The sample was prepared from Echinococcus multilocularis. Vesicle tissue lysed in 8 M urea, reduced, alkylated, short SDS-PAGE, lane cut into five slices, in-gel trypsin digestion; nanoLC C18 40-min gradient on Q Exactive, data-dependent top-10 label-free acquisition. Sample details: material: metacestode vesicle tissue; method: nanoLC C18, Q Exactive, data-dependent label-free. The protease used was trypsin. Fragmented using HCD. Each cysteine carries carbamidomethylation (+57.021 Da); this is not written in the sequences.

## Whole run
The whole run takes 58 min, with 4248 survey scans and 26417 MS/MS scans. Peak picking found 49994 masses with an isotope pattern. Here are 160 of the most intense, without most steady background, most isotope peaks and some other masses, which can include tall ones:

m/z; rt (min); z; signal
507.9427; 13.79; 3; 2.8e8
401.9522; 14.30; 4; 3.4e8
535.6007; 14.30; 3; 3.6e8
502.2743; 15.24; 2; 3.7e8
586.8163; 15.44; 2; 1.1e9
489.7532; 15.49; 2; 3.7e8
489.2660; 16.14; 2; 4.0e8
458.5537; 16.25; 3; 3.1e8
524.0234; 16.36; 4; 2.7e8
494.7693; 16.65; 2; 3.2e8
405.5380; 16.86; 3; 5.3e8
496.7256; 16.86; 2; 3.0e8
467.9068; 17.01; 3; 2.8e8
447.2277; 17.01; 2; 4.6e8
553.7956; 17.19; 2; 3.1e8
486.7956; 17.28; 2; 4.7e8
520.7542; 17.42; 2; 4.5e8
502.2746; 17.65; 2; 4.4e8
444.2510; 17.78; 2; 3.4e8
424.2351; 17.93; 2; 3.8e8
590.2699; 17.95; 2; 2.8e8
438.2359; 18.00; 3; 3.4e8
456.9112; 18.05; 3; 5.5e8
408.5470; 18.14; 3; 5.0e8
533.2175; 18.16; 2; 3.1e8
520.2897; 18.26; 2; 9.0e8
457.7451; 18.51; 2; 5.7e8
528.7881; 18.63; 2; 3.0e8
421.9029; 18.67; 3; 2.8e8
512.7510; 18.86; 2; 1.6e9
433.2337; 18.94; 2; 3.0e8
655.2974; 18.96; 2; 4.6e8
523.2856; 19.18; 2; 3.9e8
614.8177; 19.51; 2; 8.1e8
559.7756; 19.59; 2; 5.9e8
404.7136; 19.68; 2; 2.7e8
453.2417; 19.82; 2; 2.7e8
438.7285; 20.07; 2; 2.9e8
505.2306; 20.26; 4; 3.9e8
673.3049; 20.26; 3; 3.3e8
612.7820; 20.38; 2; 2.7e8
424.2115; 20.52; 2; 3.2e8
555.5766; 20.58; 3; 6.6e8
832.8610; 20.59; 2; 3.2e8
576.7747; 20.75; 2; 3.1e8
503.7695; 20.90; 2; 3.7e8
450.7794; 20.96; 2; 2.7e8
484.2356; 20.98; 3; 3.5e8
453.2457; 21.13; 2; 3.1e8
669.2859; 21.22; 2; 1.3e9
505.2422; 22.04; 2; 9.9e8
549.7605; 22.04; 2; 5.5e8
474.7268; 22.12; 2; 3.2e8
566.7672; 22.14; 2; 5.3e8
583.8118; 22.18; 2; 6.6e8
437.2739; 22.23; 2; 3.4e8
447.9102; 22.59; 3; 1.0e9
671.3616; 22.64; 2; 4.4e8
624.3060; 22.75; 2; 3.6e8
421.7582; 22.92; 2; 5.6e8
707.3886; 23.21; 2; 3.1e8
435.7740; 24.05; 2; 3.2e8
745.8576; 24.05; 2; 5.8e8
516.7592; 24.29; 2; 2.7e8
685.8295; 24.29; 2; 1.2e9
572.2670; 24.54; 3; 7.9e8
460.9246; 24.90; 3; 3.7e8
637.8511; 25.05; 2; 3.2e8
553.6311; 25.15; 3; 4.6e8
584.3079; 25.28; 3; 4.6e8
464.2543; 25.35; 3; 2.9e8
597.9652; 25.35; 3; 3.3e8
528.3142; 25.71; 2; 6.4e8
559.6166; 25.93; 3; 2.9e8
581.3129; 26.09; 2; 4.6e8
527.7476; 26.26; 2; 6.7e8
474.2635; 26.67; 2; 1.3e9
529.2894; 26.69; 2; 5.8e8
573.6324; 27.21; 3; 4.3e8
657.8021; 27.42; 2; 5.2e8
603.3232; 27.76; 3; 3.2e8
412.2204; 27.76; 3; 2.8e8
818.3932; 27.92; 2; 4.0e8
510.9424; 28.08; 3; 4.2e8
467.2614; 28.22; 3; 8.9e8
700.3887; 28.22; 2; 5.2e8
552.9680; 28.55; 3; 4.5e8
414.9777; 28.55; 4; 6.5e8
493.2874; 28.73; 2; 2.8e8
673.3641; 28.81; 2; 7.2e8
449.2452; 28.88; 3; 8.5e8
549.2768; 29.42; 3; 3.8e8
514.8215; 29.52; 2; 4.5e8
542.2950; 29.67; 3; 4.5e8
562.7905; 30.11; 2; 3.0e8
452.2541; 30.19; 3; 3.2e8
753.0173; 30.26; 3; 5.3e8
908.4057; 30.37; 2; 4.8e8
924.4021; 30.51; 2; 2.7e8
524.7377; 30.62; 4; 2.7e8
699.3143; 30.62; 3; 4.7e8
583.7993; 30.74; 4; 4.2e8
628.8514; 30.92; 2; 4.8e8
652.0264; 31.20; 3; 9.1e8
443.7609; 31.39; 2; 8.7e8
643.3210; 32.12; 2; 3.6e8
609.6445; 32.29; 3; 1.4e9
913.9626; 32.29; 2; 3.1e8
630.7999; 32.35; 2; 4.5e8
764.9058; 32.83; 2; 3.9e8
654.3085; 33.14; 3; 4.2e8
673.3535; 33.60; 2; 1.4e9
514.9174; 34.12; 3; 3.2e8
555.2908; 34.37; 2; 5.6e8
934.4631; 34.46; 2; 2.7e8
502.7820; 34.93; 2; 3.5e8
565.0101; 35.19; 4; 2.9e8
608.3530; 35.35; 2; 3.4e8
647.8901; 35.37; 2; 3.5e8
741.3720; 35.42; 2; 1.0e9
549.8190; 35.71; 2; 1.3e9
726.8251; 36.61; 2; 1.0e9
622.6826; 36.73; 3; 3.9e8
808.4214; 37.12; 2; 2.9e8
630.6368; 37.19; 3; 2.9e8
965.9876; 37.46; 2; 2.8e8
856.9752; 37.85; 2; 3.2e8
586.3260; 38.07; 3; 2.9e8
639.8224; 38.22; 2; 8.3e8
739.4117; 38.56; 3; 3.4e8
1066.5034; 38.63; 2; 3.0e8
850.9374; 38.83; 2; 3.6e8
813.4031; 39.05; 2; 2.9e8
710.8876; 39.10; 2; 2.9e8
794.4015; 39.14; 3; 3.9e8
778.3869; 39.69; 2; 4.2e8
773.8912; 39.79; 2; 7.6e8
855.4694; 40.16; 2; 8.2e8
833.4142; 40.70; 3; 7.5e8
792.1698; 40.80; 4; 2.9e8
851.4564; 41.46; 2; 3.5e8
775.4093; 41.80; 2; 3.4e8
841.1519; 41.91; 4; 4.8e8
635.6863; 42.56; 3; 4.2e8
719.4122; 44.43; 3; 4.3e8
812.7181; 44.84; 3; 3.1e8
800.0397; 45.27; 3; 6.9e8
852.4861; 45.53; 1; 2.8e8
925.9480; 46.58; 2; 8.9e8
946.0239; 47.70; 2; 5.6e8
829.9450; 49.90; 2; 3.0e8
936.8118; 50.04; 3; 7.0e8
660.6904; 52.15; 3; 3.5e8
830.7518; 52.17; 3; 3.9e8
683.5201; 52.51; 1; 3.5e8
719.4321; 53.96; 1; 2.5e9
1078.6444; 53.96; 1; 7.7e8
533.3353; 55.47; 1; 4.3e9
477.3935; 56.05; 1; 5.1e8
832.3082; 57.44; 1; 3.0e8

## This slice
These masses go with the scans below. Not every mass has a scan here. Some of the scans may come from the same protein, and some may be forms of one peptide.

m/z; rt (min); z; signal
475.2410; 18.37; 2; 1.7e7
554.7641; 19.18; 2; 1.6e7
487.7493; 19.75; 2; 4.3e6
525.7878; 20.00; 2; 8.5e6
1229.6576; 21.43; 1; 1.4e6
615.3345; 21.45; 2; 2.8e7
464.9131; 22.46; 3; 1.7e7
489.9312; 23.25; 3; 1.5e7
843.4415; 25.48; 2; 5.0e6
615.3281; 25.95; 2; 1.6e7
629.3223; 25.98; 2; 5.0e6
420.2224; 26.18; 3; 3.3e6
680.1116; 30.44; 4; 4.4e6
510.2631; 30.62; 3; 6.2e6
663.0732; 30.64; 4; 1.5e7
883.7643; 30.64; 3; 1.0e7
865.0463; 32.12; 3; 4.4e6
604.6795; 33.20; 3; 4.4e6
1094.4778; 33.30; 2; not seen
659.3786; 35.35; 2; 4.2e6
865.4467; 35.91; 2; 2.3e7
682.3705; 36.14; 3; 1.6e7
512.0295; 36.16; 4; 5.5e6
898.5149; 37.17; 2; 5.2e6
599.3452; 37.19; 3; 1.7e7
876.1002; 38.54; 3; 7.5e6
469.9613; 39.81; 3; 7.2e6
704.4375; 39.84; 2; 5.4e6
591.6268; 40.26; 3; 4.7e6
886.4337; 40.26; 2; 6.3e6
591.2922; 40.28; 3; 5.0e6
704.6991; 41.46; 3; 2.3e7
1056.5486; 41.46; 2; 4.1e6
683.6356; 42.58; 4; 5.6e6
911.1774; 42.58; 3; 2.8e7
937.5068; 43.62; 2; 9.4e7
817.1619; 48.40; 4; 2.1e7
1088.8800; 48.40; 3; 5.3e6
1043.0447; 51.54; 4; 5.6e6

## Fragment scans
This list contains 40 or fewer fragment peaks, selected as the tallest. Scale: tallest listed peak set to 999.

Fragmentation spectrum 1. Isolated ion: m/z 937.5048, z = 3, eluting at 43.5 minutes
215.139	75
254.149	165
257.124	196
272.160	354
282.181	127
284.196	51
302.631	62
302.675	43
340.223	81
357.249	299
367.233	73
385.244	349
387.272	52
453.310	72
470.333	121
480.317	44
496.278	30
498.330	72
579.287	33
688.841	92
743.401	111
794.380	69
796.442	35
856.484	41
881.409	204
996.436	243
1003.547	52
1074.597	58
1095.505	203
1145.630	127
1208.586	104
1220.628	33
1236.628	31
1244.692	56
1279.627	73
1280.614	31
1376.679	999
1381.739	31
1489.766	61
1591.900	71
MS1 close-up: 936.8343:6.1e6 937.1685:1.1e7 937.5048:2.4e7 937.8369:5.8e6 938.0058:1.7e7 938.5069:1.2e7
Marked peaks: 387.27 y3 +LVR | 743.40 y7 | 856.48 y8 +I | 1003.55 y9 +F | 1074.60 y10 +A | 1145.63 y11 +A | 1244.69 y12 +V | 1381.74 y13 +H | 1591.90 y15 +PL | 796.44 y15(2+) | 257.12 b3 +GAQ
Call: GAQISSTTEAGLTPLHVAAFIGSPDLVR with an M+2 precursor (confidence 90%)

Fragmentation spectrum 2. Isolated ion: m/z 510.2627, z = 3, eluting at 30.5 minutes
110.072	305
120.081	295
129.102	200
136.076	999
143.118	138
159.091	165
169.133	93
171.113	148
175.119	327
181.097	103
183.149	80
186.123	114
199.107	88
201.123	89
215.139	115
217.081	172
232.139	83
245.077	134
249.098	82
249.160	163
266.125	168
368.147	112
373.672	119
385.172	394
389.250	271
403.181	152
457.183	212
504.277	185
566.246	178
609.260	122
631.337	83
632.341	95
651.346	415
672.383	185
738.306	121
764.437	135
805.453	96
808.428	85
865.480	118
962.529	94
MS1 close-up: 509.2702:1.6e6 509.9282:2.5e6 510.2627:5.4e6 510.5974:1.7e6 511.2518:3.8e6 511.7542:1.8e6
Marked peaks: 175.12 y1 +R | 389.25 y3 +TL | 504.28 y4 +D | 651.35 y5 +F | 865.48 y7 +TI | 962.53 y8 +P | 266.13 b2 +HQ | 403.18 b3 +H | 566.25 b4 +Y | 186.12 y3-18(2+) | 249.10 b2-17 | 385.17 b3-18 | 373.67 b6-18(2+) | 171.11 internal PT-28 | 181.10 internal PT-18 | 199.11 internal PT | 215.14 internal TI | 217.08 internal DT | 110.07 imm. H | 120.08 imm. F | 136.08 imm. Y
Call: HQHYPTIFDTLR with an M+1 precursor (confidence 99%)

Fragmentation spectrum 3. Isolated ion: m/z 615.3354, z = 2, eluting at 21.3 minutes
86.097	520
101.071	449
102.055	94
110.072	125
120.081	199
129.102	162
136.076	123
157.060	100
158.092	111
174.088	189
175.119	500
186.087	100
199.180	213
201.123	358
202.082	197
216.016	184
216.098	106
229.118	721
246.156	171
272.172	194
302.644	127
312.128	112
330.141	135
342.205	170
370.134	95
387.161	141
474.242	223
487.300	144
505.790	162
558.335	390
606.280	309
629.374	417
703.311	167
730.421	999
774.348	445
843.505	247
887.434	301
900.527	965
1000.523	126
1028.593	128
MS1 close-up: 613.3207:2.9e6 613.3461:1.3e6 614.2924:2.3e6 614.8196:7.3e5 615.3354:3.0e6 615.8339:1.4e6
Marked peaks: 175.12 y1 +R | 246.16 y2 +A | 487.30 y4 +QI | 558.34 y5 +A | 629.37 y6 +A | 730.42 y7 +T | 843.51 y8 +L | 900.53 y9 +G | 1028.59 y10 +Q | 202.08 b2 +NS | 330.14 b3 +Q | 387.16 b4 +G | 158.09 y1-17 | 505.79 y10-18(2+) | 312.13 b3-18 | 370.13 b4-17 | 174.09 a2 | 186.09 internal QG | 216.10 internal SQ | 86.10 imm. L/I | 101.07 imm. Q
Call: NSQGLTAAQIAR (confidence 99%)
Likely also present: VEIIANDQGNR, 2+, precursor 614.82. Ions: 229.12 b2 | 342.21 b3 | 474.24 y4 | 703.31 y6 | 774.35 y7 | 887.43 y8 | 1000.52 y9

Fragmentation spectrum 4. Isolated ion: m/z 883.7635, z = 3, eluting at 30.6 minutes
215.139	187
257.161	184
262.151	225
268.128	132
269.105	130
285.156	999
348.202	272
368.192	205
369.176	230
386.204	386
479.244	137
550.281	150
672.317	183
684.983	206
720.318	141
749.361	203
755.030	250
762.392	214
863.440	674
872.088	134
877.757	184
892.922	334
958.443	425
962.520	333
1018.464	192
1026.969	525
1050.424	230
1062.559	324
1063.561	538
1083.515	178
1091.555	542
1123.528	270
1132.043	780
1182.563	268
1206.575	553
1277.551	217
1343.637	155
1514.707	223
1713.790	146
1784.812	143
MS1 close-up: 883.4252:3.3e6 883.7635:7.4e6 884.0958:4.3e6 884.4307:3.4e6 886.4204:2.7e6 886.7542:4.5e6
Marked peaks: 262.15 y2 +SR | 762.39 y6 | 863.44 y7 +T | 962.52 y8 +V | 1091.56 y9 +E | 1206.58 y10 +D | 1343.64 y11 +H | 672.32 y11(2+) | 1514.71 y13 +GN | 1713.79 y15 +AQ | 892.92 y16(2+) +A | 958.44 y17(2+) +M | 1026.97 y18(2+) +H | 1083.52 y19(2+) +L | 1132.04 y20(2+) +P | 1182.56 y21(2+) +T | 285.16 b3 +NGL | 386.20 b4 +T | 1018.46 y18-17(2+) | 1123.53 y20-17(2+) | 268.13 b3-17 | 368.19 b4-18 | 369.18 b4-17 | 257.16 a3 | 877.76 prec-17(3+) | 215.14 internal LT | 269.11 internal HM | 348.20 internal PLH | 479.24 internal PLHM | 550.28 internal PLHMA
Call: NGLTPLHMAAQGNHDEVTCNLISR with an M+1 precursor (confidence 99%)

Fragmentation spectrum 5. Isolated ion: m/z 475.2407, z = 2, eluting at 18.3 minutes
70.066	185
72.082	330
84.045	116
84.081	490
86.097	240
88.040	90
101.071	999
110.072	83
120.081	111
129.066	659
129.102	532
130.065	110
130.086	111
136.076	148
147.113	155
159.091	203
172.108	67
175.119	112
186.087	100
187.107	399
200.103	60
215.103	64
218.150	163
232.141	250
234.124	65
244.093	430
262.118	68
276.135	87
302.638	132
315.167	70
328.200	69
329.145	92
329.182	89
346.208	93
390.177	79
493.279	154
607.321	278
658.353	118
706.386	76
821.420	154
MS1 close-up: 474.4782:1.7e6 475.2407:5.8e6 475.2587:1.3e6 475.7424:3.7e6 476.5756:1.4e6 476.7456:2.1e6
Marked peaks: 147.11 y1 +K | 218.15 y2 +A | 346.21 y3 +Q | 493.28 y4 +F | 607.32 y5 +N | 706.39 y6 +V | 821.42 y7 +D | 129.07 b2 +GA | 244.09 b3 +D | 129.10 y1-18 | 130.09 y1-17 | 328.20 y3-18 | 329.18 y3-17 | 101.07 a2 | 172.11 internal QA-28 | 187.11 internal DV-28 | 200.10 internal QA | 215.10 internal DV | 234.12 internal NF-28 | 262.12 internal NF | 276.14 internal FQ | 329.15 internal DVN | 390.18 internal NFQ | 72.08 imm. V | 84.05 imm. Q-17 | 84.08 imm. K-17 | 88.04 imm. D | 120.08 imm. F
Call: GADVNFQAK (confidence 99%)

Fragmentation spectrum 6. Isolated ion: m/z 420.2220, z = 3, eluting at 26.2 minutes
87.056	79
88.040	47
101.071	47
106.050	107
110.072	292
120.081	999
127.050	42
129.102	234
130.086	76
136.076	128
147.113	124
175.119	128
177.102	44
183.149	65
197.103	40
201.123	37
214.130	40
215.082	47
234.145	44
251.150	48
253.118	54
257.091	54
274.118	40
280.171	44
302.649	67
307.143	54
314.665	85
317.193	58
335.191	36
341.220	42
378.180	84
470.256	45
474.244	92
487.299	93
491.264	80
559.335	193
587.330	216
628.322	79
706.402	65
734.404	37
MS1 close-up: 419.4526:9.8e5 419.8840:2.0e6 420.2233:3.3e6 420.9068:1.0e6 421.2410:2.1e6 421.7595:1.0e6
Marked peaks: 147.11 y1 +K | 307.14 y2 +C | 378.18 y3 +A | 491.26 y4 +I | 628.32 y5 +H | 314.67 y5(2+) | 470.26 y8(2+) +TPL | 129.10 y1-18 | 130.09 y1-17 | 87.06 a1 | 251.15 internal LH | 110.07 imm. H | 120.08 imm. F
Call: NGFTPLHIACK with an M+1 precursor (confidence 85%)

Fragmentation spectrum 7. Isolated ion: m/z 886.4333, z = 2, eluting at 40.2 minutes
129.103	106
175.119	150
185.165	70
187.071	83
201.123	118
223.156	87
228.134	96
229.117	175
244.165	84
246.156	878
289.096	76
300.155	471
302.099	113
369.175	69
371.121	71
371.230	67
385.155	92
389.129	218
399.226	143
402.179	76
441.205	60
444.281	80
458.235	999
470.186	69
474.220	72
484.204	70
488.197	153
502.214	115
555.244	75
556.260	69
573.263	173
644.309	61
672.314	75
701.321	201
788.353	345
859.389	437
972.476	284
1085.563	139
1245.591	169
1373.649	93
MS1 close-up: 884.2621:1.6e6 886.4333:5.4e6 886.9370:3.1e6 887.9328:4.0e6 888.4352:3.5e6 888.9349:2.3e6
Marked peaks: 175.12 y1 +R | 246.16 y2 +A | 458.24 y4 +PD | 573.26 y5 +D | 701.32 y7 +GA | 788.35 y8 +S | 859.39 y9 +A | 972.48 y10 +L | 1085.56 y11 +L | 1245.59 y12 +C | 1373.65 y13 +Q | 187.07 b2 +AD | 300.16 b3 +I | 399.23 b4 +V | 441.21 y4-17 | 371.23 a4 | 201.12 internal DI-28 | 228.13 internal VQ | 229.12 internal DI | 289.10 internal QC | 402.18 internal QCL
Call: ADIVQCLLASGADPDAR (confidence 99%)

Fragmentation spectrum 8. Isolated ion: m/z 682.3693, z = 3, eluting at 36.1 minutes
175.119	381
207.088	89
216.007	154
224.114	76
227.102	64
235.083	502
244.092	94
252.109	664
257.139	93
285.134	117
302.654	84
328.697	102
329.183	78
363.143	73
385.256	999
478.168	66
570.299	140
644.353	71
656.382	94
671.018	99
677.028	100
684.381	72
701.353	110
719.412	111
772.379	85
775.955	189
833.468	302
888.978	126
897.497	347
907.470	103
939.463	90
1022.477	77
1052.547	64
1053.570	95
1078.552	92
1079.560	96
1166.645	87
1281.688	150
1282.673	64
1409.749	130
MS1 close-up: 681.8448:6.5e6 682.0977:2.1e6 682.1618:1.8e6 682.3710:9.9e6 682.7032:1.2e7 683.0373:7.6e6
Marked peaks: 175.12 y1 +R | 385.26 y3 +PI | 656.38 y5 +RD | 328.70 y5(2+) | 719.41 y13(2+) | 775.96 y14(2+) +L | 833.47 y15(2+) +D | 897.50 y16(2+) +Q | 644.35 y17(3+) +H | 252.11 b2 +NH | 939.46 y8-17 | 1052.55 y9-17 | 888.98 y16-17(2+) | 235.08 b2-17 | 363.14 b3-17 | 478.17 b4-17 | 224.11 a2 | 244.09 internal QD
Call: NHQDLAALLLANDRDPIR (confidence 90%)

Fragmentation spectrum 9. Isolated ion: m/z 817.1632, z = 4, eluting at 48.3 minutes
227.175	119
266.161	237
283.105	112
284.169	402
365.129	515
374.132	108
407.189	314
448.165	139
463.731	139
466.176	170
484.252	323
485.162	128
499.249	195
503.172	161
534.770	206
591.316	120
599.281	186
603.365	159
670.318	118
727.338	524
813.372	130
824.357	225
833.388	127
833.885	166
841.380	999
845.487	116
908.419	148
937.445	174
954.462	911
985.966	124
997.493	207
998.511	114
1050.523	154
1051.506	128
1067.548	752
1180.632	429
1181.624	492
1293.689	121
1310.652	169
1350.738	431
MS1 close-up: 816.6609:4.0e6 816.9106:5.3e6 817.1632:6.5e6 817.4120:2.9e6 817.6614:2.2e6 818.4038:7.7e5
Marked peaks: 284.17 y2 +HK | 484.25 y4 +AE | 599.28 y5 +D | 670.32 y6 +A | 727.34 y7 +G | 841.38 y8 +N | 954.46 y9 +L | 1067.55 y10 +L | 1180.63 y11 +L | 1350.74 y13 +GL | 365.13 b3 +CGF | 466.18 b4 +T | 813.37 b7 +PLH | 407.19 b7(2+) | 463.73 b8(2+) +L | 997.49 b9 +A | 499.25 b9(2+) | 534.77 b10(2+) +A | 1181.62 b11 +L | 591.32 b11(2+) | 1310.65 b12 +E | 985.97 b19(2+) | 266.16 y2-18 | 824.36 y8-17 | 937.45 y9-17 | 448.17 b4-18 | 1050.52 b10-18 | 833.39 b16-18(2+) | 833.89 b16-17(2+) | 227.18 internal LL | 374.13 internal GNSD | 603.37 internal PLHLAA
Call: CGFTPLHLAALEGNSDMVGLLLLNGADAEHK with an M+2 precursor (confidence 98%)

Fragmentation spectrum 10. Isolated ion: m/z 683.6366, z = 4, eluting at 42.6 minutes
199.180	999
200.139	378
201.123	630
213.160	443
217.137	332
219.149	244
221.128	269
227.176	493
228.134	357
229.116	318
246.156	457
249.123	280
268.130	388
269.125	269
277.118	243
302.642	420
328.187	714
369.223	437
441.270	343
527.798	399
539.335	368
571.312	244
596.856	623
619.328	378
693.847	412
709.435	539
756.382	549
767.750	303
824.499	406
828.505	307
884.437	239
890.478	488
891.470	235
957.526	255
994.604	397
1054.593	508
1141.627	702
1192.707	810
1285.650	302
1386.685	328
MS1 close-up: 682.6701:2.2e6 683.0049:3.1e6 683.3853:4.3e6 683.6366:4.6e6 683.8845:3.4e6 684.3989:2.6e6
Marked peaks: 539.34 y5 | 824.50 y8 +TAL | 994.60 y10 +GL | 1192.71 y12 +PT | 596.86 y12(2+) | 213.16 b2 +VL | 328.19 b3 +D | 441.27 b4 +L | 200.14 y2-18 | 201.12 y2-17
Call: VLDLINSGVNINATNPTGLTALHLAAK with an M+1 precursor (confidence 85%)

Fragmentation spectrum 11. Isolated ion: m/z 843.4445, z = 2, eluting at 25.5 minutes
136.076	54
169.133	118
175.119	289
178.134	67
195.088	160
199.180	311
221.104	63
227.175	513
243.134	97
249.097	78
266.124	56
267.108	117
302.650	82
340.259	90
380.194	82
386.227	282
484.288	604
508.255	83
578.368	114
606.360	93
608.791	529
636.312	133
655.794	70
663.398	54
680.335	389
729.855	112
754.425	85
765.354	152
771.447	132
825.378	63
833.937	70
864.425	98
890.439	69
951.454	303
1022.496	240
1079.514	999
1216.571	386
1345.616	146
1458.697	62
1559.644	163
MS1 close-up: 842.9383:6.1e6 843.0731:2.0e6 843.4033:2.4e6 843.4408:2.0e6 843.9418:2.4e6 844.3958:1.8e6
Marked peaks: 175.12 y1 +R | 508.26 y4 +TTM | 636.31 y5 +Q | 765.35 y6 +E | 864.43 y7 +V | 951.45 y8 +S | 1022.50 y9 +A | 1079.51 y10 +G | 1216.57 y11 +H | 608.79 y11(2+) | 1345.62 y12 +E | 1458.70 y13 +L | 729.86 y13(2+) | 227.18 b2 +LL | 340.26 b3 +L | 606.36 b5 +EH | 199.18 a2 | 578.37 a5 | 833.94 prec-18(2+) | 195.09 internal HG | 243.13 internal LE | 249.10 internal EH-18 | 266.12 internal HGA | 267.11 internal EH | 380.19 internal LEH
Call: LLLEHGASVEQTTMR with an M+1 precursor (confidence 90%)

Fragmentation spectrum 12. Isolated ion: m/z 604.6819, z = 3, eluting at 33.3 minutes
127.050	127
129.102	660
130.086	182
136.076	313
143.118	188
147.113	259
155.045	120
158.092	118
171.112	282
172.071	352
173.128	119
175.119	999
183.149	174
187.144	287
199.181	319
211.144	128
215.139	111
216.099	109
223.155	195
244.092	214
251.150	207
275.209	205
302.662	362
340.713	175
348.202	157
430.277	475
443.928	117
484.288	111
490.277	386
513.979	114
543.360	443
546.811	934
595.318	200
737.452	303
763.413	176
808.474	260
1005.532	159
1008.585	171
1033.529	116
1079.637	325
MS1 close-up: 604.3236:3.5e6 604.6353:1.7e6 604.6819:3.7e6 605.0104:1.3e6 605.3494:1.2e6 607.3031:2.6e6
Marked peaks: 175.12 y1 +R | 430.28 y4 +GVV | 543.36 y5 +L | 340.71 y6(2+) +H | 808.47 y8 +AG | 1008.59 y10 +SL | 1079.64 y11 +A | 513.98 y15(3+) | 172.07 b2 +GN | 158.09 y1-17 | 155.05 b2-17 | 348.20 internal PLH
Call: GNTPLHIASLAGHLGVVR (confidence 99%)

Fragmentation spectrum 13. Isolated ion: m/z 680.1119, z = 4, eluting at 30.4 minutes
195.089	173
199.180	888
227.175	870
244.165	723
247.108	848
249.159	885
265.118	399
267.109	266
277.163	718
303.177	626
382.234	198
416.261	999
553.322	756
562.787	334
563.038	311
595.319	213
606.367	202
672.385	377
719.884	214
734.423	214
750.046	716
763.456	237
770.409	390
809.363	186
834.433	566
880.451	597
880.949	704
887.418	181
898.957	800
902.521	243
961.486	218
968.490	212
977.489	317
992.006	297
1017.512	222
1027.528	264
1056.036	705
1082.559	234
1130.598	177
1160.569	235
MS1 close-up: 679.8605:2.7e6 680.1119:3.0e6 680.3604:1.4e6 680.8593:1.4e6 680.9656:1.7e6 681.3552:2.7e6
Marked peaks: 303.18 y3 +GAR | 416.26 y4 +L | 553.32 y5 +H | 277.16 y5(2+) | 763.46 y7 +PL | 382.23 y7(2+) | 719.88 y13(2+) | 770.41 y14(2+) +T | 834.43 y15(2+) +Q | 898.96 y16(2+) +E | 992.01 y18(2+) +SV | 1027.53 y19(2+) +A | 1056.04 y20(2+) +G | 750.05 y21(3+) +H | 227.18 b2 +LL | 606.37 b5 +LEH | 734.42 b7 +GA | 977.49 b18(2+) | 1082.56 b20(2+) +PL | 595.32 y11-17(2+) | 968.49 b18-18(2+) | 1017.51 b19-17(2+) | 199.18 a2 | 195.09 internal HG | 267.11 internal EH
Call: LLLEHGASVEQTTMRGETPLHLGAR with an M+1 precursor (confidence 99%)

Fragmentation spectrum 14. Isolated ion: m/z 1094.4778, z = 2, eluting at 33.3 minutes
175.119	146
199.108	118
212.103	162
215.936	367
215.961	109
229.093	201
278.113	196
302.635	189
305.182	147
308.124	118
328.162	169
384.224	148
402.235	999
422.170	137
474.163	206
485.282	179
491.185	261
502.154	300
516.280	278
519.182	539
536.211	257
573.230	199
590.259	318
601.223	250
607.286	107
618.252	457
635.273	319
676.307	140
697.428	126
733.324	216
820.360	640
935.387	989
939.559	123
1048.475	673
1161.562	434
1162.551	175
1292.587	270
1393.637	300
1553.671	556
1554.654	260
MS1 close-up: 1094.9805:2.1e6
Marked peaks: 305.18 y3 +SAK | 402.24 y4 +P | 516.28 y5 +N | 676.31 y6 +C | 733.32 y7 +G | 820.36 y8 +S | 935.39 y9 +D | 1048.48 y10 +I | 1161.56 y11 +L | 1292.59 y12 +M | 1393.64 y13 +T | 1553.67 y14 +C | 308.12 b3 +SGY | 422.17 b4 +N | 536.21 b5 +N | 635.27 b6 +V | 384.22 y4-18 | 519.18 b5-17 | 618.25 b6-17 | 607.29 a6 | 212.10 internal NP | 229.09 internal NN | 278.11 internal YN | 328.16 internal NNV
Call: SGYNNVCTMLIDSGCNPSAK (confidence 99%)

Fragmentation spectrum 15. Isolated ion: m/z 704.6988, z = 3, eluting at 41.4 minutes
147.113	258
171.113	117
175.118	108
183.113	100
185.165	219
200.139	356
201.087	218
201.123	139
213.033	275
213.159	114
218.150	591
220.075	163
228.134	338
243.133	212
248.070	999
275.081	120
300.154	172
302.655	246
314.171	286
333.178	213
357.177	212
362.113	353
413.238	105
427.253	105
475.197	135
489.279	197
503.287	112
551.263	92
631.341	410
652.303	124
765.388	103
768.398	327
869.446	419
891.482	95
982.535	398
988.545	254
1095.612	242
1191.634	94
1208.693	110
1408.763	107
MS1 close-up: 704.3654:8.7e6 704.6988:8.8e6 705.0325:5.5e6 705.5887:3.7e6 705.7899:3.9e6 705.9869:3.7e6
Marked peaks: 147.11 y1 +K | 218.15 y2 +A | 333.18 y3 +D | 503.29 y5 +AV | 631.34 y7 +GA | 768.40 y8 +H | 869.45 y9 +T | 982.54 y10 +L | 1095.61 y11 +L | 1208.69 y12 +L | 248.07 b2 +SC | 362.11 b3 +N | 475.20 b4 +L | 200.14 y2-18 | 201.12 y2-17 | 220.08 a2 | 171.11 internal VA | 201.09 internal AE | 228.13 internal NL | 243.13 internal LE | 275.08 internal CN | 300.15 internal EVA | 314.17 internal AEL | 357.18 internal NLE | 413.24 internal LEVA | 427.25 internal AELL
Call: SCNLEVAELLLTHGAAVDAK with an M+1 precursor (confidence 99%)

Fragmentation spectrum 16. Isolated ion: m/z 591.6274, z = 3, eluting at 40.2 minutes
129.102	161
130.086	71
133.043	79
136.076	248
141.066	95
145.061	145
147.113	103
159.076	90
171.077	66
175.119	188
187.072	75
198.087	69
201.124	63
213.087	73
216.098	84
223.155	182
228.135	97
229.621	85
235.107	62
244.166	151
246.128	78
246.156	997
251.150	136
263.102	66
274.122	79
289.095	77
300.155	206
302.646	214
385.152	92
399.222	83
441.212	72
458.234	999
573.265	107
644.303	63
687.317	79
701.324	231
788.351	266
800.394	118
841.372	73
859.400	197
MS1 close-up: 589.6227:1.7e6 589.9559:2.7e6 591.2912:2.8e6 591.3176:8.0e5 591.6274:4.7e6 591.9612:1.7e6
Marked peaks: 175.12 y1 +R | 246.16 y2 +A | 458.23 y4 +PD | 229.62 y4(2+) | 573.27 y5 +D | 644.30 y6 +A | 701.32 y7 +G | 788.35 y8 +S | 859.40 y9 +A | 187.07 b2 +AD | 300.16 b3 +I | 399.22 b4 +V | 687.32 b6 +QC | 800.39 b7 +L | 441.21 y4-17 | 841.37 y9-18 | 159.08 a2 | 145.06 internal SG | 198.09 internal ASG-18 | 213.09 internal DP | 216.10 internal ASG | 228.14 internal VQ | 246.13 internal CL-28 | 274.12 internal CL | 289.10 internal QC | 133.04 imm. C(cam)
Call: ADIVQCLLASGADPDAR with an M+1 precursor (confidence 99%)

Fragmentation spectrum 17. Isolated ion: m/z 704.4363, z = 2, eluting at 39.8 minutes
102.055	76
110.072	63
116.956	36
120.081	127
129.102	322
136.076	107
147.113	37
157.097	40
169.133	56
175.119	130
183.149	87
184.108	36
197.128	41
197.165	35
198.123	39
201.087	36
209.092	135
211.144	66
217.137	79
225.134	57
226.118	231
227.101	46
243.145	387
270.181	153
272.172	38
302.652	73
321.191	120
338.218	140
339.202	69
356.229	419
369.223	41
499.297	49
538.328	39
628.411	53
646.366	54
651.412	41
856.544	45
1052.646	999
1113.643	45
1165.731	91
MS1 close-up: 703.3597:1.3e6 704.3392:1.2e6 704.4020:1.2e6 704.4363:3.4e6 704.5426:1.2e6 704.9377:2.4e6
Marked peaks: 175.12 y1 +R | 628.41 y5 | 1052.65 y9 | 1165.73 y10 +I | 243.15 b2 +NK | 356.23 b3 +I | 651.41 b6 +PVV | 225.13 b2-18 | 226.12 b2-17 | 338.22 b3-18 | 339.20 b3-17 | 169.13 internal PV-28 | 183.15 internal IP-28 | 197.13 internal PV | 211.14 internal IP | 102.06 imm. E
Call: NKIPVVELLLNR (confidence 90%)

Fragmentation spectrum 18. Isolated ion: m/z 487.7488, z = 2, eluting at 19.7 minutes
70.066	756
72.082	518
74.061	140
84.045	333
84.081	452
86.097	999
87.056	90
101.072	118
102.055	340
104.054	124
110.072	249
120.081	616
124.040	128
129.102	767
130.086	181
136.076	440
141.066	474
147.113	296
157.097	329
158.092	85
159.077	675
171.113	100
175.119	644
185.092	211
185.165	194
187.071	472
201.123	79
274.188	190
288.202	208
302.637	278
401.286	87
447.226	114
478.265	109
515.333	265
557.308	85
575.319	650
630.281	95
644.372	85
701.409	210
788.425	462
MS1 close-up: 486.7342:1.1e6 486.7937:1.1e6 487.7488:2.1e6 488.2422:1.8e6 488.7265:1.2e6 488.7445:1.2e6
Marked peaks: 175.12 y1 +R | 288.20 y2 +L | 401.29 y3 +L | 515.33 y4 +N | 644.37 y5 +E | 788.43 y7 +SG | 187.07 b2 +GE | 158.09 y1-17 | 159.08 a2 | 84.05 imm. E-18 | 86.10 imm. L/I | 87.06 imm. N | 102.06 imm. E
Call: GESGENLLR (confidence 99%)

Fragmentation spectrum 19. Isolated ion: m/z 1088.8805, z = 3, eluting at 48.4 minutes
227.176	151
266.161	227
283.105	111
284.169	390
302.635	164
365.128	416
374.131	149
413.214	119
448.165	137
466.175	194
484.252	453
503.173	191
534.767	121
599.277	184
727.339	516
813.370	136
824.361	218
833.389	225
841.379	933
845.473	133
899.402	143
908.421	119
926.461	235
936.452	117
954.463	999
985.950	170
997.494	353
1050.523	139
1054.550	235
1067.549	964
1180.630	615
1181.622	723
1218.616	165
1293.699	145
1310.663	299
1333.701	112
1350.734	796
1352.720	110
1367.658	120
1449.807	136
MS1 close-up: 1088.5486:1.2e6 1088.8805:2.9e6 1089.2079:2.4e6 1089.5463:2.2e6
Marked peaks: 284.17 y2 +HK | 413.21 y3 +E | 484.25 y4 +A | 599.28 y5 +D | 727.34 y7 +GA | 841.38 y8 +N | 954.46 y9 +L | 1067.55 y10 +L | 1180.63 y11 +L | 1350.73 y13 +GL | 1449.81 y14 +V | 365.13 b3 +CGF | 466.18 b4 +T | 813.37 b7 +PLH | 926.46 b8 +L | 997.49 b9 +A | 534.77 b10(2+) +A | 1181.62 b11 +L | 1310.66 b12 +E | 985.95 b19(2+) | 266.16 y2-18 | 824.36 y8-17 | 936.45 y9-18 | 1333.70 y13-17 | 448.17 b4-18 | 1050.52 b10-18 | 833.39 b16-18(2+) | 899.40 b17-17(2+) | 227.18 internal LL | 374.13 internal GNSD
Call: CGFTPLHLAALEGNSDMVGLLLLNGADAEHK with an M+1 precursor (confidence 98%)

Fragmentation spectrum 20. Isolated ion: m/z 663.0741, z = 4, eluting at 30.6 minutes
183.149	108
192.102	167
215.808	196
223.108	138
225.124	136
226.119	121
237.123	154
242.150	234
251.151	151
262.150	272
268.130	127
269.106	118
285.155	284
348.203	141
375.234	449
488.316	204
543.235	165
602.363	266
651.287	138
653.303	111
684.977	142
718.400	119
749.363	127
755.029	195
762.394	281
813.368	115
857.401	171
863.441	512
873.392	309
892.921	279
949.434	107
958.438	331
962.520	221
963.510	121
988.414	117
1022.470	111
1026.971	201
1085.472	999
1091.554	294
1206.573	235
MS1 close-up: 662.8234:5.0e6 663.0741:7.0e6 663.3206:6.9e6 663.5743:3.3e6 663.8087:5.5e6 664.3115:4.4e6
Marked peaks: 262.15 y2 +SR | 375.23 y3 +I | 488.32 y4 +L | 602.36 y5 +N | 762.39 y6 +C | 863.44 y7 +T | 962.52 y8 +V | 1091.55 y9 +E | 1206.57 y10 +D | 857.40 y15(2+) | 892.92 y16(2+) +A | 958.44 y17(2+) +M | 1026.97 y18(2+) +H | 684.98 y18(3+) | 755.03 y20(3+) +PL | 285.16 b3 +NGL | 813.37 y14-17(2+) | 949.43 y17-18(2+) | 268.13 b3-17 | 251.15 internal LH | 269.11 internal HM | 348.20 internal PLH
Call: NGLTPLHMAAQGNHDEVTCNLISR with an M+1 precursor (confidence 99%)

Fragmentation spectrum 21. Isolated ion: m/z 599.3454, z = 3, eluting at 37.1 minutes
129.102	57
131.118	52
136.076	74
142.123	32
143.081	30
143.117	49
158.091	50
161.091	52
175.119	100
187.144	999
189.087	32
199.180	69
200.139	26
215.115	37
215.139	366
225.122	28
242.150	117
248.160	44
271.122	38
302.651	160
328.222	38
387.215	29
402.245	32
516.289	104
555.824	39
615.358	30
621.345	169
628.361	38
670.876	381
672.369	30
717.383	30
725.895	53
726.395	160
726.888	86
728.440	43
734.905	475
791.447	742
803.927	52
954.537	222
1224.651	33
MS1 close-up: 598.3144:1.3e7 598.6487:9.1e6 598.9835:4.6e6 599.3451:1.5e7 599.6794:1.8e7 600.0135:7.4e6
Marked peaks: 175.12 y1 +R | 402.25 y4 +AVG | 516.29 y5 +N | 615.36 y6 +V | 728.44 y7 +L | 954.54 y9 +PE | 555.82 y10(2+) +R | 621.35 y11(2+) +M | 670.88 y12(2+) +V | 734.91 y13(2+) +Q | 791.45 y14(2+) +L | 215.14 b2 +TL | 328.22 b3 +L | 158.09 y1-17 | 215.12 y2-17 | 1224.65 y11-17 | 725.90 y13-18(2+) | 726.40 y13-17(2+) | 187.14 a2 | 242.15 internal LQ | 387.22 internal VMR
Call: TLLQVMRPELVNAVGR (confidence 99%)

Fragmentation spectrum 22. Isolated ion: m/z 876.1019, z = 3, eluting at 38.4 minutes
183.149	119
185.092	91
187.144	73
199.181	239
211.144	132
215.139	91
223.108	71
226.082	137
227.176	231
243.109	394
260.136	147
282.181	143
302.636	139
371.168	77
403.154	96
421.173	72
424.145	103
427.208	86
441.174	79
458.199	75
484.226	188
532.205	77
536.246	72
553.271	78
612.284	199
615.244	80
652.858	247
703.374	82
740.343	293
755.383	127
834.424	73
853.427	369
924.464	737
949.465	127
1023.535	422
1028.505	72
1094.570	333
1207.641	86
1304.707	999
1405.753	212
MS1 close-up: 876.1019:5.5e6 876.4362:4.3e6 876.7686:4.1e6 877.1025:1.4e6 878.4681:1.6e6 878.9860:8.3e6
Marked peaks: 427.21 y3 +HDR | 484.23 y4 +G | 612.28 y5 +Q | 740.34 y6 +Q | 853.43 y7 +L | 924.46 y8 +A | 1023.54 y9 +V | 1094.57 y10 +A | 1304.71 y12 +PL | 652.86 y12(2+) | 1405.75 y13 +T | 703.37 y13(2+) | 1028.51 y19(2+) | 243.11 b3 +GAN | 371.17 b4 +Q | 458.20 b5 +S | 226.08 b3-17 | 441.17 b5-17 | 553.27 b6-18 | 183.15 internal PL-28 | 187.14 internal LT-28 | 211.14 internal PL | 215.14 internal LT | 282.18 internal PLA | 421.17 internal DGFT
Call: GANQSLTTEDGFTPLAVALQQGHDR (confidence 99%)

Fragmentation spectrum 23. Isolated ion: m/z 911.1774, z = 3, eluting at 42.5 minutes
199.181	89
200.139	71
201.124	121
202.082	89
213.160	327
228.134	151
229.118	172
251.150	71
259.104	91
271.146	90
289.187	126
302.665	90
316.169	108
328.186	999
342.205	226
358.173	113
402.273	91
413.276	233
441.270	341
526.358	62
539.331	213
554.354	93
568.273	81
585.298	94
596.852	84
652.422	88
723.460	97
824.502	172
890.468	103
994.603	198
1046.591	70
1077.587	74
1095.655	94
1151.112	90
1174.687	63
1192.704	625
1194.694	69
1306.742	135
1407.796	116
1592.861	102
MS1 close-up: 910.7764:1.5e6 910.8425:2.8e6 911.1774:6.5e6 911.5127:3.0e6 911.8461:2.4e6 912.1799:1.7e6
Marked peaks: 289.19 y3 +AAK | 402.27 y4 +L | 539.33 y5 +H | 652.42 y6 +L | 723.46 y7 +A | 824.50 y8 +T | 994.60 y10 +GL | 1095.66 y11 +T | 1192.70 y12 +P | 596.85 y12(2+) | 1306.74 y13 +N | 1407.80 y14 +T | 1592.86 y16 +NA | 213.16 b2 +VL | 328.19 b3 +D | 441.27 b4 +L | 554.35 b5 +I | 200.14 y2-18 | 201.12 y2-17 | 1174.69 y12-18 | 413.28 a4 | 526.36 a5 | 202.08 internal NS | 228.13 internal IN | 229.12 internal LD | 251.15 internal LH | 259.10 internal NSG | 342.21 internal LDL | 358.17 internal NSGV
Call: VLDLINSGVNINATNPTGLTALHLAAK with an M+1 precursor (confidence 98%)

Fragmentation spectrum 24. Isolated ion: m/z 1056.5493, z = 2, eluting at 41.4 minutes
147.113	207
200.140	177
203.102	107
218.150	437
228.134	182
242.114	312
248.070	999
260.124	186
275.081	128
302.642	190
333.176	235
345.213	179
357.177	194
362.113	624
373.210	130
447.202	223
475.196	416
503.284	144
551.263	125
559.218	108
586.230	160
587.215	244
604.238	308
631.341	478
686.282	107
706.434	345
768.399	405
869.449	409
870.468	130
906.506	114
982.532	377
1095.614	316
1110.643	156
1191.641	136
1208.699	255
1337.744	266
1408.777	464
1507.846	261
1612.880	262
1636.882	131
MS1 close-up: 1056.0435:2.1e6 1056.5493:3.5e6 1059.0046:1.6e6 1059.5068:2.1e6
Marked peaks: 147.11 y1 +K | 218.15 y2 +A | 333.18 y3 +D | 503.28 y5 +AV | 631.34 y7 +GA | 768.40 y8 +H | 869.45 y9 +T | 982.53 y10 +L | 1095.61 y11 +L | 1208.70 y12 +L | 1337.74 y13 +E | 1408.78 y14 +A | 1507.85 y15 +V | 1636.88 y16 +E | 248.07 b2 +SC | 362.11 b3 +N | 475.20 b4 +L | 604.24 b5 +E | 200.14 y2-18 | 586.23 b5-18 | 587.22 b5-17 | 686.28 b6-17 | 447.20 a4 | 228.13 internal NL | 275.08 internal CN | 357.18 internal NLE
Call: SCNLEVAELLLTHGAAVDAK with an M+1 precursor (confidence 99%)

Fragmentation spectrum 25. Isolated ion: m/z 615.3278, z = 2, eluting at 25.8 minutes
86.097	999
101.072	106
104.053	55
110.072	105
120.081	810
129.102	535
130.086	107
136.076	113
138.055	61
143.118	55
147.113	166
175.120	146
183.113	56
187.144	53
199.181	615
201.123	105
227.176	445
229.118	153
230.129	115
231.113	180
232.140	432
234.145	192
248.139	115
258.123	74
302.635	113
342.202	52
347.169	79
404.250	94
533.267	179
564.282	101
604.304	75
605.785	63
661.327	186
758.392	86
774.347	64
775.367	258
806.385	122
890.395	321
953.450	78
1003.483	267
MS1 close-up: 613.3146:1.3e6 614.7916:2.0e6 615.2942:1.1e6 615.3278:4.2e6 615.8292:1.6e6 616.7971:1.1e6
Marked peaks: 175.12 y1 +R | 232.14 y2 +G | 347.17 y3 +D | 533.27 y5 +SV | 604.30 y6 +A | 661.33 y7 +G | 775.37 y8 +N | 890.40 y9 +D | 1003.48 y10 +L | 227.18 b2 +LL | 199.18 a2 | 201.12 internal LD-28 | 229.12 internal LD | 342.20 internal LLD | 86.10 imm. L/I
Call: LLLDNGASVDGR (confidence 99%)

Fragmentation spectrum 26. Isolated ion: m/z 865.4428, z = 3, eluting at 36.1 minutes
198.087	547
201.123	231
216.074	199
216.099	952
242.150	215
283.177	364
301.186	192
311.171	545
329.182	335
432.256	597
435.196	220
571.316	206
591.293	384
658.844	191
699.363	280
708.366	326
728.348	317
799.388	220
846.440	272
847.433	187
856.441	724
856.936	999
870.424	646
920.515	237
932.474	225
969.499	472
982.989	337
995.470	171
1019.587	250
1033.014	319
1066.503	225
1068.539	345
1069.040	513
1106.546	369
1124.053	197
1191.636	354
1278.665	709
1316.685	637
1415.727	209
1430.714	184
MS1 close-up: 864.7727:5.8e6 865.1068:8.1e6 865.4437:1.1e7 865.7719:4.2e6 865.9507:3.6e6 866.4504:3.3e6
Marked peaks: 591.29 y5 | 728.35 y6 +H | 799.39 y7 +A | 870.42 y8 +A | 969.50 y9 +V | 1106.55 y10 +H | 1316.69 y12 +PL | 658.84 y12(2+) | 1430.71 y13 +N | 1033.01 y19(2+) | 1068.54 y20(2+) +A | 216.10 b3 +GAS | 329.18 b4 +L | 1124.05 y21-17(2+) | 198.09 b3-18 | 311.17 b4-18 | 301.19 a4 | 201.12 internal SL | 242.15 internal LQ | 1069.04 y20(2+) M+1
Call: GASLQATTGDFLNPLHVAAHCGNLK with an M+2 precursor (confidence 90%) / GASLQATTGDFLN[+0.9840]PLHVAAHCGNLK with an M+1 precursor (confidence 10%)
Either deamidation, or the instrument picked a heavier isotope.

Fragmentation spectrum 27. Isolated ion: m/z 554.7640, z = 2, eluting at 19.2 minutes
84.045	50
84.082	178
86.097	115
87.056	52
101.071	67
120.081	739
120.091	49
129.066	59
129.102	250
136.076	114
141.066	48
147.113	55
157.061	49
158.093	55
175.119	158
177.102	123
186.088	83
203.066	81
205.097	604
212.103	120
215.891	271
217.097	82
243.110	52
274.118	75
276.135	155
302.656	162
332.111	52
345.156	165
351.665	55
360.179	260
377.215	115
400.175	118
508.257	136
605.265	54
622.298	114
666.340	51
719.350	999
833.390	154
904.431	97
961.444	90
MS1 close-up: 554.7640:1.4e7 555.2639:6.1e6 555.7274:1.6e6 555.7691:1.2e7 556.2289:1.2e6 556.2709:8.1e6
Marked peaks: 175.12 y1 +R | 377.22 y3 +TT | 508.26 y4 +M | 622.30 y5 +N | 719.35 y6 +P | 360.18 y6(2+) | 833.39 y7 +N | 904.43 y8 +A | 961.44 y9 +G | 205.10 b2 +FG | 276.14 b3 +A | 158.09 y1-17 | 351.67 y6-17(2+) | 177.10 a2 | 101.07 internal GA-28 | 129.07 internal GA | 186.09 internal AN | 212.10 internal NP | 243.11 internal GAN | 87.06 imm. N | 120.08 imm. F
Call: FGANPNMTTR (confidence 99%)

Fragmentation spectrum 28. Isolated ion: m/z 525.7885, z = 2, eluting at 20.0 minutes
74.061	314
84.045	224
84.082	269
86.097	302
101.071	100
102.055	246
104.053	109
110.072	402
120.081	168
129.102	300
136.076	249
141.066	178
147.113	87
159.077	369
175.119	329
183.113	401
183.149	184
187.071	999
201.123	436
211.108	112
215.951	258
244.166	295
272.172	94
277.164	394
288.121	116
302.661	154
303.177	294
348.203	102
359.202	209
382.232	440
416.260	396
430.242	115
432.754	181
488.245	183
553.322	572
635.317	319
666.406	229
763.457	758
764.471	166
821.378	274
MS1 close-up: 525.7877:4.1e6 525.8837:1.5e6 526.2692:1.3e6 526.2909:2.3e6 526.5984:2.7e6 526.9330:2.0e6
Marked peaks: 175.12 y1 +R | 303.18 y3 +GA | 416.26 y4 +L | 553.32 y5 +H | 277.16 y5(2+) | 666.41 y6 +L | 763.46 y7 +P | 382.23 y7(2+) | 432.75 y8(2+) +T | 187.07 b2 +GE | 288.12 b3 +T | 635.32 b6 +PLH | 159.08 a2 | 348.20 internal PLH | 74.06 imm. T | 84.05 imm. E-18 | 86.10 imm. L/I | 102.06 imm. E | 110.07 imm. H
Call: GETPLHLGAR (confidence 99%)

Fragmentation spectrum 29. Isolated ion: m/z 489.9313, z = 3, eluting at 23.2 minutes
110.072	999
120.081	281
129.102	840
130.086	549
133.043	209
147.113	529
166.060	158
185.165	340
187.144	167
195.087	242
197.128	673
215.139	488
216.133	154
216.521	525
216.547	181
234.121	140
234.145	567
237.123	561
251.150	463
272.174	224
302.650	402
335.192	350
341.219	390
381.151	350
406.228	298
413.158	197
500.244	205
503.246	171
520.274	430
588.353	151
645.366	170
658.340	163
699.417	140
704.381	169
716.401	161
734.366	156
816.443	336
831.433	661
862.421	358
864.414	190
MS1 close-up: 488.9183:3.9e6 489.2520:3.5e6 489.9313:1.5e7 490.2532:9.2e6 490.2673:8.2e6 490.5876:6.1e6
Marked peaks: 147.11 y1 +K | 234.15 y2 +S | 335.19 y3 +T | 406.23 y4 +A | 520.27 y5 +N | 734.37 y7 +DV | 862.42 y9 +GA | 500.24 y10(2+) +H | 129.10 y1-18 | 130.09 y1-17 | 216.13 y2-18 | 503.25 y5-17 | 588.35 b5-18 | 645.37 b6-18 | 716.40 b7-18 | 831.43 b8-18 | 215.14 a2 | 195.09 internal HG | 251.15 internal LH | 381.15 internal HGAD | 110.07 imm. H
Call: ELILHGADVNATSK (confidence 99%)

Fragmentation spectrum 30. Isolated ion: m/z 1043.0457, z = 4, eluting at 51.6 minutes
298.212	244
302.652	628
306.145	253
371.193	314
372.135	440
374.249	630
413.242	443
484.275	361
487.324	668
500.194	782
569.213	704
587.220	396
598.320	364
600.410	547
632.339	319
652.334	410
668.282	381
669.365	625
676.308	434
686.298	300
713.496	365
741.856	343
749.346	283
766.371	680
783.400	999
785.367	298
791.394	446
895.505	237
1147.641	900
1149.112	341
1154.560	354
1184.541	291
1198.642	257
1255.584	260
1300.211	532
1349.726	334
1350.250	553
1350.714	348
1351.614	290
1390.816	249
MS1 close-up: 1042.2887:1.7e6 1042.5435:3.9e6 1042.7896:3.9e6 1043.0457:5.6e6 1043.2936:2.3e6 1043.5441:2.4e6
Marked peaks: 487.32 y4 | 600.41 y5 +L | 713.50 y6 +I | 1390.82 y12 | 895.51 y16(2+) | 1147.64 y20(2+) | 1300.21 y23(2+) +GFT | 1349.73 y24(2+) +V | 298.21 b3 +ALL | 413.24 b4 +D | 484.28 b5 +A | 598.32 b6 +N | 669.37 b7 +A | 783.40 b8 +N | 652.33 b7-17 | 766.37 b8-17 | 1351.61 b13-18 | 306.15 internal GFT | 372.14 internal PNC | 500.19 internal PNCQ
Call: ALLDANANPNCQSVVGFTPLYMAAQENHLDVVILLLNK with an M+3 precursor (confidence 90%)

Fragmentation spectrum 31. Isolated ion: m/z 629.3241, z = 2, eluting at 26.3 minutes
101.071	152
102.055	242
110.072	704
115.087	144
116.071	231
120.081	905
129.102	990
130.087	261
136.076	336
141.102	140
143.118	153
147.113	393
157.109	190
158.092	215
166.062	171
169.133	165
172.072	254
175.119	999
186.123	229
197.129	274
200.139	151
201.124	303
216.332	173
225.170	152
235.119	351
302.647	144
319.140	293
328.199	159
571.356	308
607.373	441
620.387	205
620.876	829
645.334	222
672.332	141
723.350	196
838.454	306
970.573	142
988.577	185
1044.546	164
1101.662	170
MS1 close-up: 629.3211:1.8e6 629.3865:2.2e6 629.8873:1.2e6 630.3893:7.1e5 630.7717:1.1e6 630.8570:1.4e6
Marked peaks: 147.11 y1 +K | 838.45 y7 | 172.07 b2 +NG | 319.14 b3 +F | 129.10 y1-18 | 130.09 y1-17 | 110.07 imm. H | 120.08 imm. F
Call: NGFTPLHIACK (confidence 90%)

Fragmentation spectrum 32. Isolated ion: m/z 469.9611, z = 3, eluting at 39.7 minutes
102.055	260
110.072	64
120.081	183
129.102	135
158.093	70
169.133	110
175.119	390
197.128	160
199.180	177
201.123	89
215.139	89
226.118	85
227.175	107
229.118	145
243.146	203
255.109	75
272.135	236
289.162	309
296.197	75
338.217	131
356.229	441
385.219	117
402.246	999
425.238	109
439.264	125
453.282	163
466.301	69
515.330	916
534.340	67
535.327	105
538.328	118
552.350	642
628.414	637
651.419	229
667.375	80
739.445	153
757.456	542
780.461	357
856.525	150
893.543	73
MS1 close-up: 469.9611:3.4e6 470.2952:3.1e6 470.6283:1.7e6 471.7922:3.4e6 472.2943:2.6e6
Same neutral mass as scan 17, at another charge and at about the same time. Shared peaks include scan 17's b2, b3, b6, y1 and y5.
Marked peaks: 175.12 y1 +R | 289.16 y2 +N | 402.25 y3 +L | 515.33 y4 +L | 628.41 y5 +L | 757.46 y6 +E | 856.53 y7 +V | 243.15 b2 +NK | 356.23 b3 +I | 453.28 b4 +P | 552.35 b5 +V | 651.42 b6 +V | 780.46 b7 +E | 893.54 b8 +L | 158.09 y1-17 | 272.14 y2-17 | 385.22 y3-17 | 739.45 y6-18 | 226.12 b2-17 | 338.22 b3-18 | 534.34 b5-18 | 535.33 b5-17 | 169.13 internal PV-28 | 197.13 internal PV | 199.18 internal LL-28 | 201.12 internal VE-28 | 227.18 internal LL | 229.12 internal VE | 296.20 internal PVV | 425.24 internal PVVE | 102.06 imm. E
Call: NKIPVVELLLNR (confidence 99%)

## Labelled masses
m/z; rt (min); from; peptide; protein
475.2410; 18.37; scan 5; GADVNFQAK; Ankyrin (A0A068Y9K1)
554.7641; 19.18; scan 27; FGANPNMTTR; Ankyrin (A0A068Y9K1)
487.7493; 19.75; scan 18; GESGENLLR; Ankyrin (A0A068Y9K1)
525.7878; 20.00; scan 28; GETPLHLGAR; Ankyrin (A0A068Y9K1)
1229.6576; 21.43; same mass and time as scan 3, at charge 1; NSQGLTAAQIAR; Ankyrin (A0A068Y9K1)
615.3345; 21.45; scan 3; NSQGLTAAQIAR; Ankyrin (A0A068Y9K1)
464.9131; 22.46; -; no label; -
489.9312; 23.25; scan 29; ELILHGADVNATSK; Ankyrin (A0A068Y9K1)
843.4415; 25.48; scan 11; LLLEHGASVEQTTMR with an M+1 precursor; Ankyrin (A0A068Y9K1)
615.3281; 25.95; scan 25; LLLDNGASVDGR; Ankyrin (A0A068Y9K1)
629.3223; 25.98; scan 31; NGFTPLHIACK; Ankyrin (A0A068Y9K1)
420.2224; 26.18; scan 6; NGFTPLHIACK with an M+1 precursor; Ankyrin (A0A068Y9K1)
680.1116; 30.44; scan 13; LLLEHGASVEQTTMRGETPLHLGAR with an M+1 precursor; Ankyrin (A0A068Y9K1)
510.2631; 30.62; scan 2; HQHYPTIFDTLR with an M+1 precursor; Ankyrin (A0A068Y9K1)
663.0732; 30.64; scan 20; NGLTPLHMAAQGNHDEVTCNLISR with an M+1 precursor; Ankyrin (A0A068Y9K1)
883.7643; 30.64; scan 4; NGLTPLHMAAQGNHDEVTCNLISR with an M+1 precursor; Ankyrin (A0A068Y9K1)
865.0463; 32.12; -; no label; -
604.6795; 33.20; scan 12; GNTPLHIASLAGHLGVVR; Ankyrin (A0A068Y9K1)
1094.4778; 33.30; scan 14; SGYNNVCTMLIDSGCNPSAK; Ankyrin (A0A068Y9K1)
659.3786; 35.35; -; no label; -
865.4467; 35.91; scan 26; GASLQATTGDFLNPLHVAAHCGNLK with an M+2 precursor; Ankyrin (A0A068Y9K1)
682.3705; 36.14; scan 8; NHQDLAALLLANDRDPIR; Ankyrin (A0A068Y9K1)
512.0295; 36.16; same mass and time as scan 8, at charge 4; NHQDLAALLLANDRDPIR; Ankyrin (A0A068Y9K1)
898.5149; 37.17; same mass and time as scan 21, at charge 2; TLLQVMRPELVNAVGR; Ankyrin (A0A068Y9K1)
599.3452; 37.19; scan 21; TLLQVMRPELVNAVGR; Ankyrin (A0A068Y9K1)
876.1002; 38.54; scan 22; GANQSLTTEDGFTPLAVALQQGHDR; Ankyrin (A0A068Y9K1)
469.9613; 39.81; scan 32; NKIPVVELLLNR; Ankyrin (A0A068Y9K1)
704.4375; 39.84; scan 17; NKIPVVELLLNR; Ankyrin (A0A068Y9K1)
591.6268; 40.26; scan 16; ADIVQCLLASGADPDAR with an M+1 precursor; Ankyrin (A0A068Y9K1)
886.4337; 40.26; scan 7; ADIVQCLLASGADPDAR; Ankyrin (A0A068Y9K1)
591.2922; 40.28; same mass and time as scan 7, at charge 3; ADIVQCLLASGADPDAR; Ankyrin (A0A068Y9K1)
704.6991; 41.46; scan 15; SCNLEVAELLLTHGAAVDAK with an M+1 precursor; Ankyrin (A0A068Y9K1)
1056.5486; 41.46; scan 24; SCNLEVAELLLTHGAAVDAK with an M+1 precursor; Ankyrin (A0A068Y9K1)
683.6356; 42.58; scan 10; VLDLINSGVNINATNPTGLTALHLAAK with an M+1 precursor; Ankyrin (A0A068Y9K1)
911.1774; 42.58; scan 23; VLDLINSGVNINATNPTGLTALHLAAK with an M+1 precursor; Ankyrin (A0A068Y9K1)
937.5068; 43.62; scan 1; GAQISSTTEAGLTPLHVAAFIGSPDLVR with an M+2 precursor; Ankyrin (A0A068Y9K1)
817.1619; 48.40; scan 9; CGFTPLHLAALEGNSDMVGLLLLNGADAEHK with an M+2 precursor; Ankyrin (A0A068Y9K1)
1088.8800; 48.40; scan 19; CGFTPLHLAALEGNSDMVGLLLLNGADAEHK with an M+1 precursor; Ankyrin (A0A068Y9K1)
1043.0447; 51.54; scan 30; ALLDANANPNCQSVVGFTPLYMAAQENHLDVVILLLNK with an M+3 precursor; Ankyrin (A0A068Y9K1)

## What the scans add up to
- Scans 1, 2, 3, 4, 5, 6, 7, 8, 9, 10, 11, 12, 13, 14, 15, 16, 17, 18, 19, 20, 21, 22, 23, 24, 25, 26, 27, 28, 29, 30, 31 and 32: 25 peptides of Ankyrin (A0A068Y9K1). These scans cover residues 16-24, 34-60, 69-82, 84-164, 236-244, 264-275, 289-308, 311-359, 377-387, 389-473, 499-508, 523-539, 561-576, 622-639, 647-677 and 778-801 of its 1925 residues.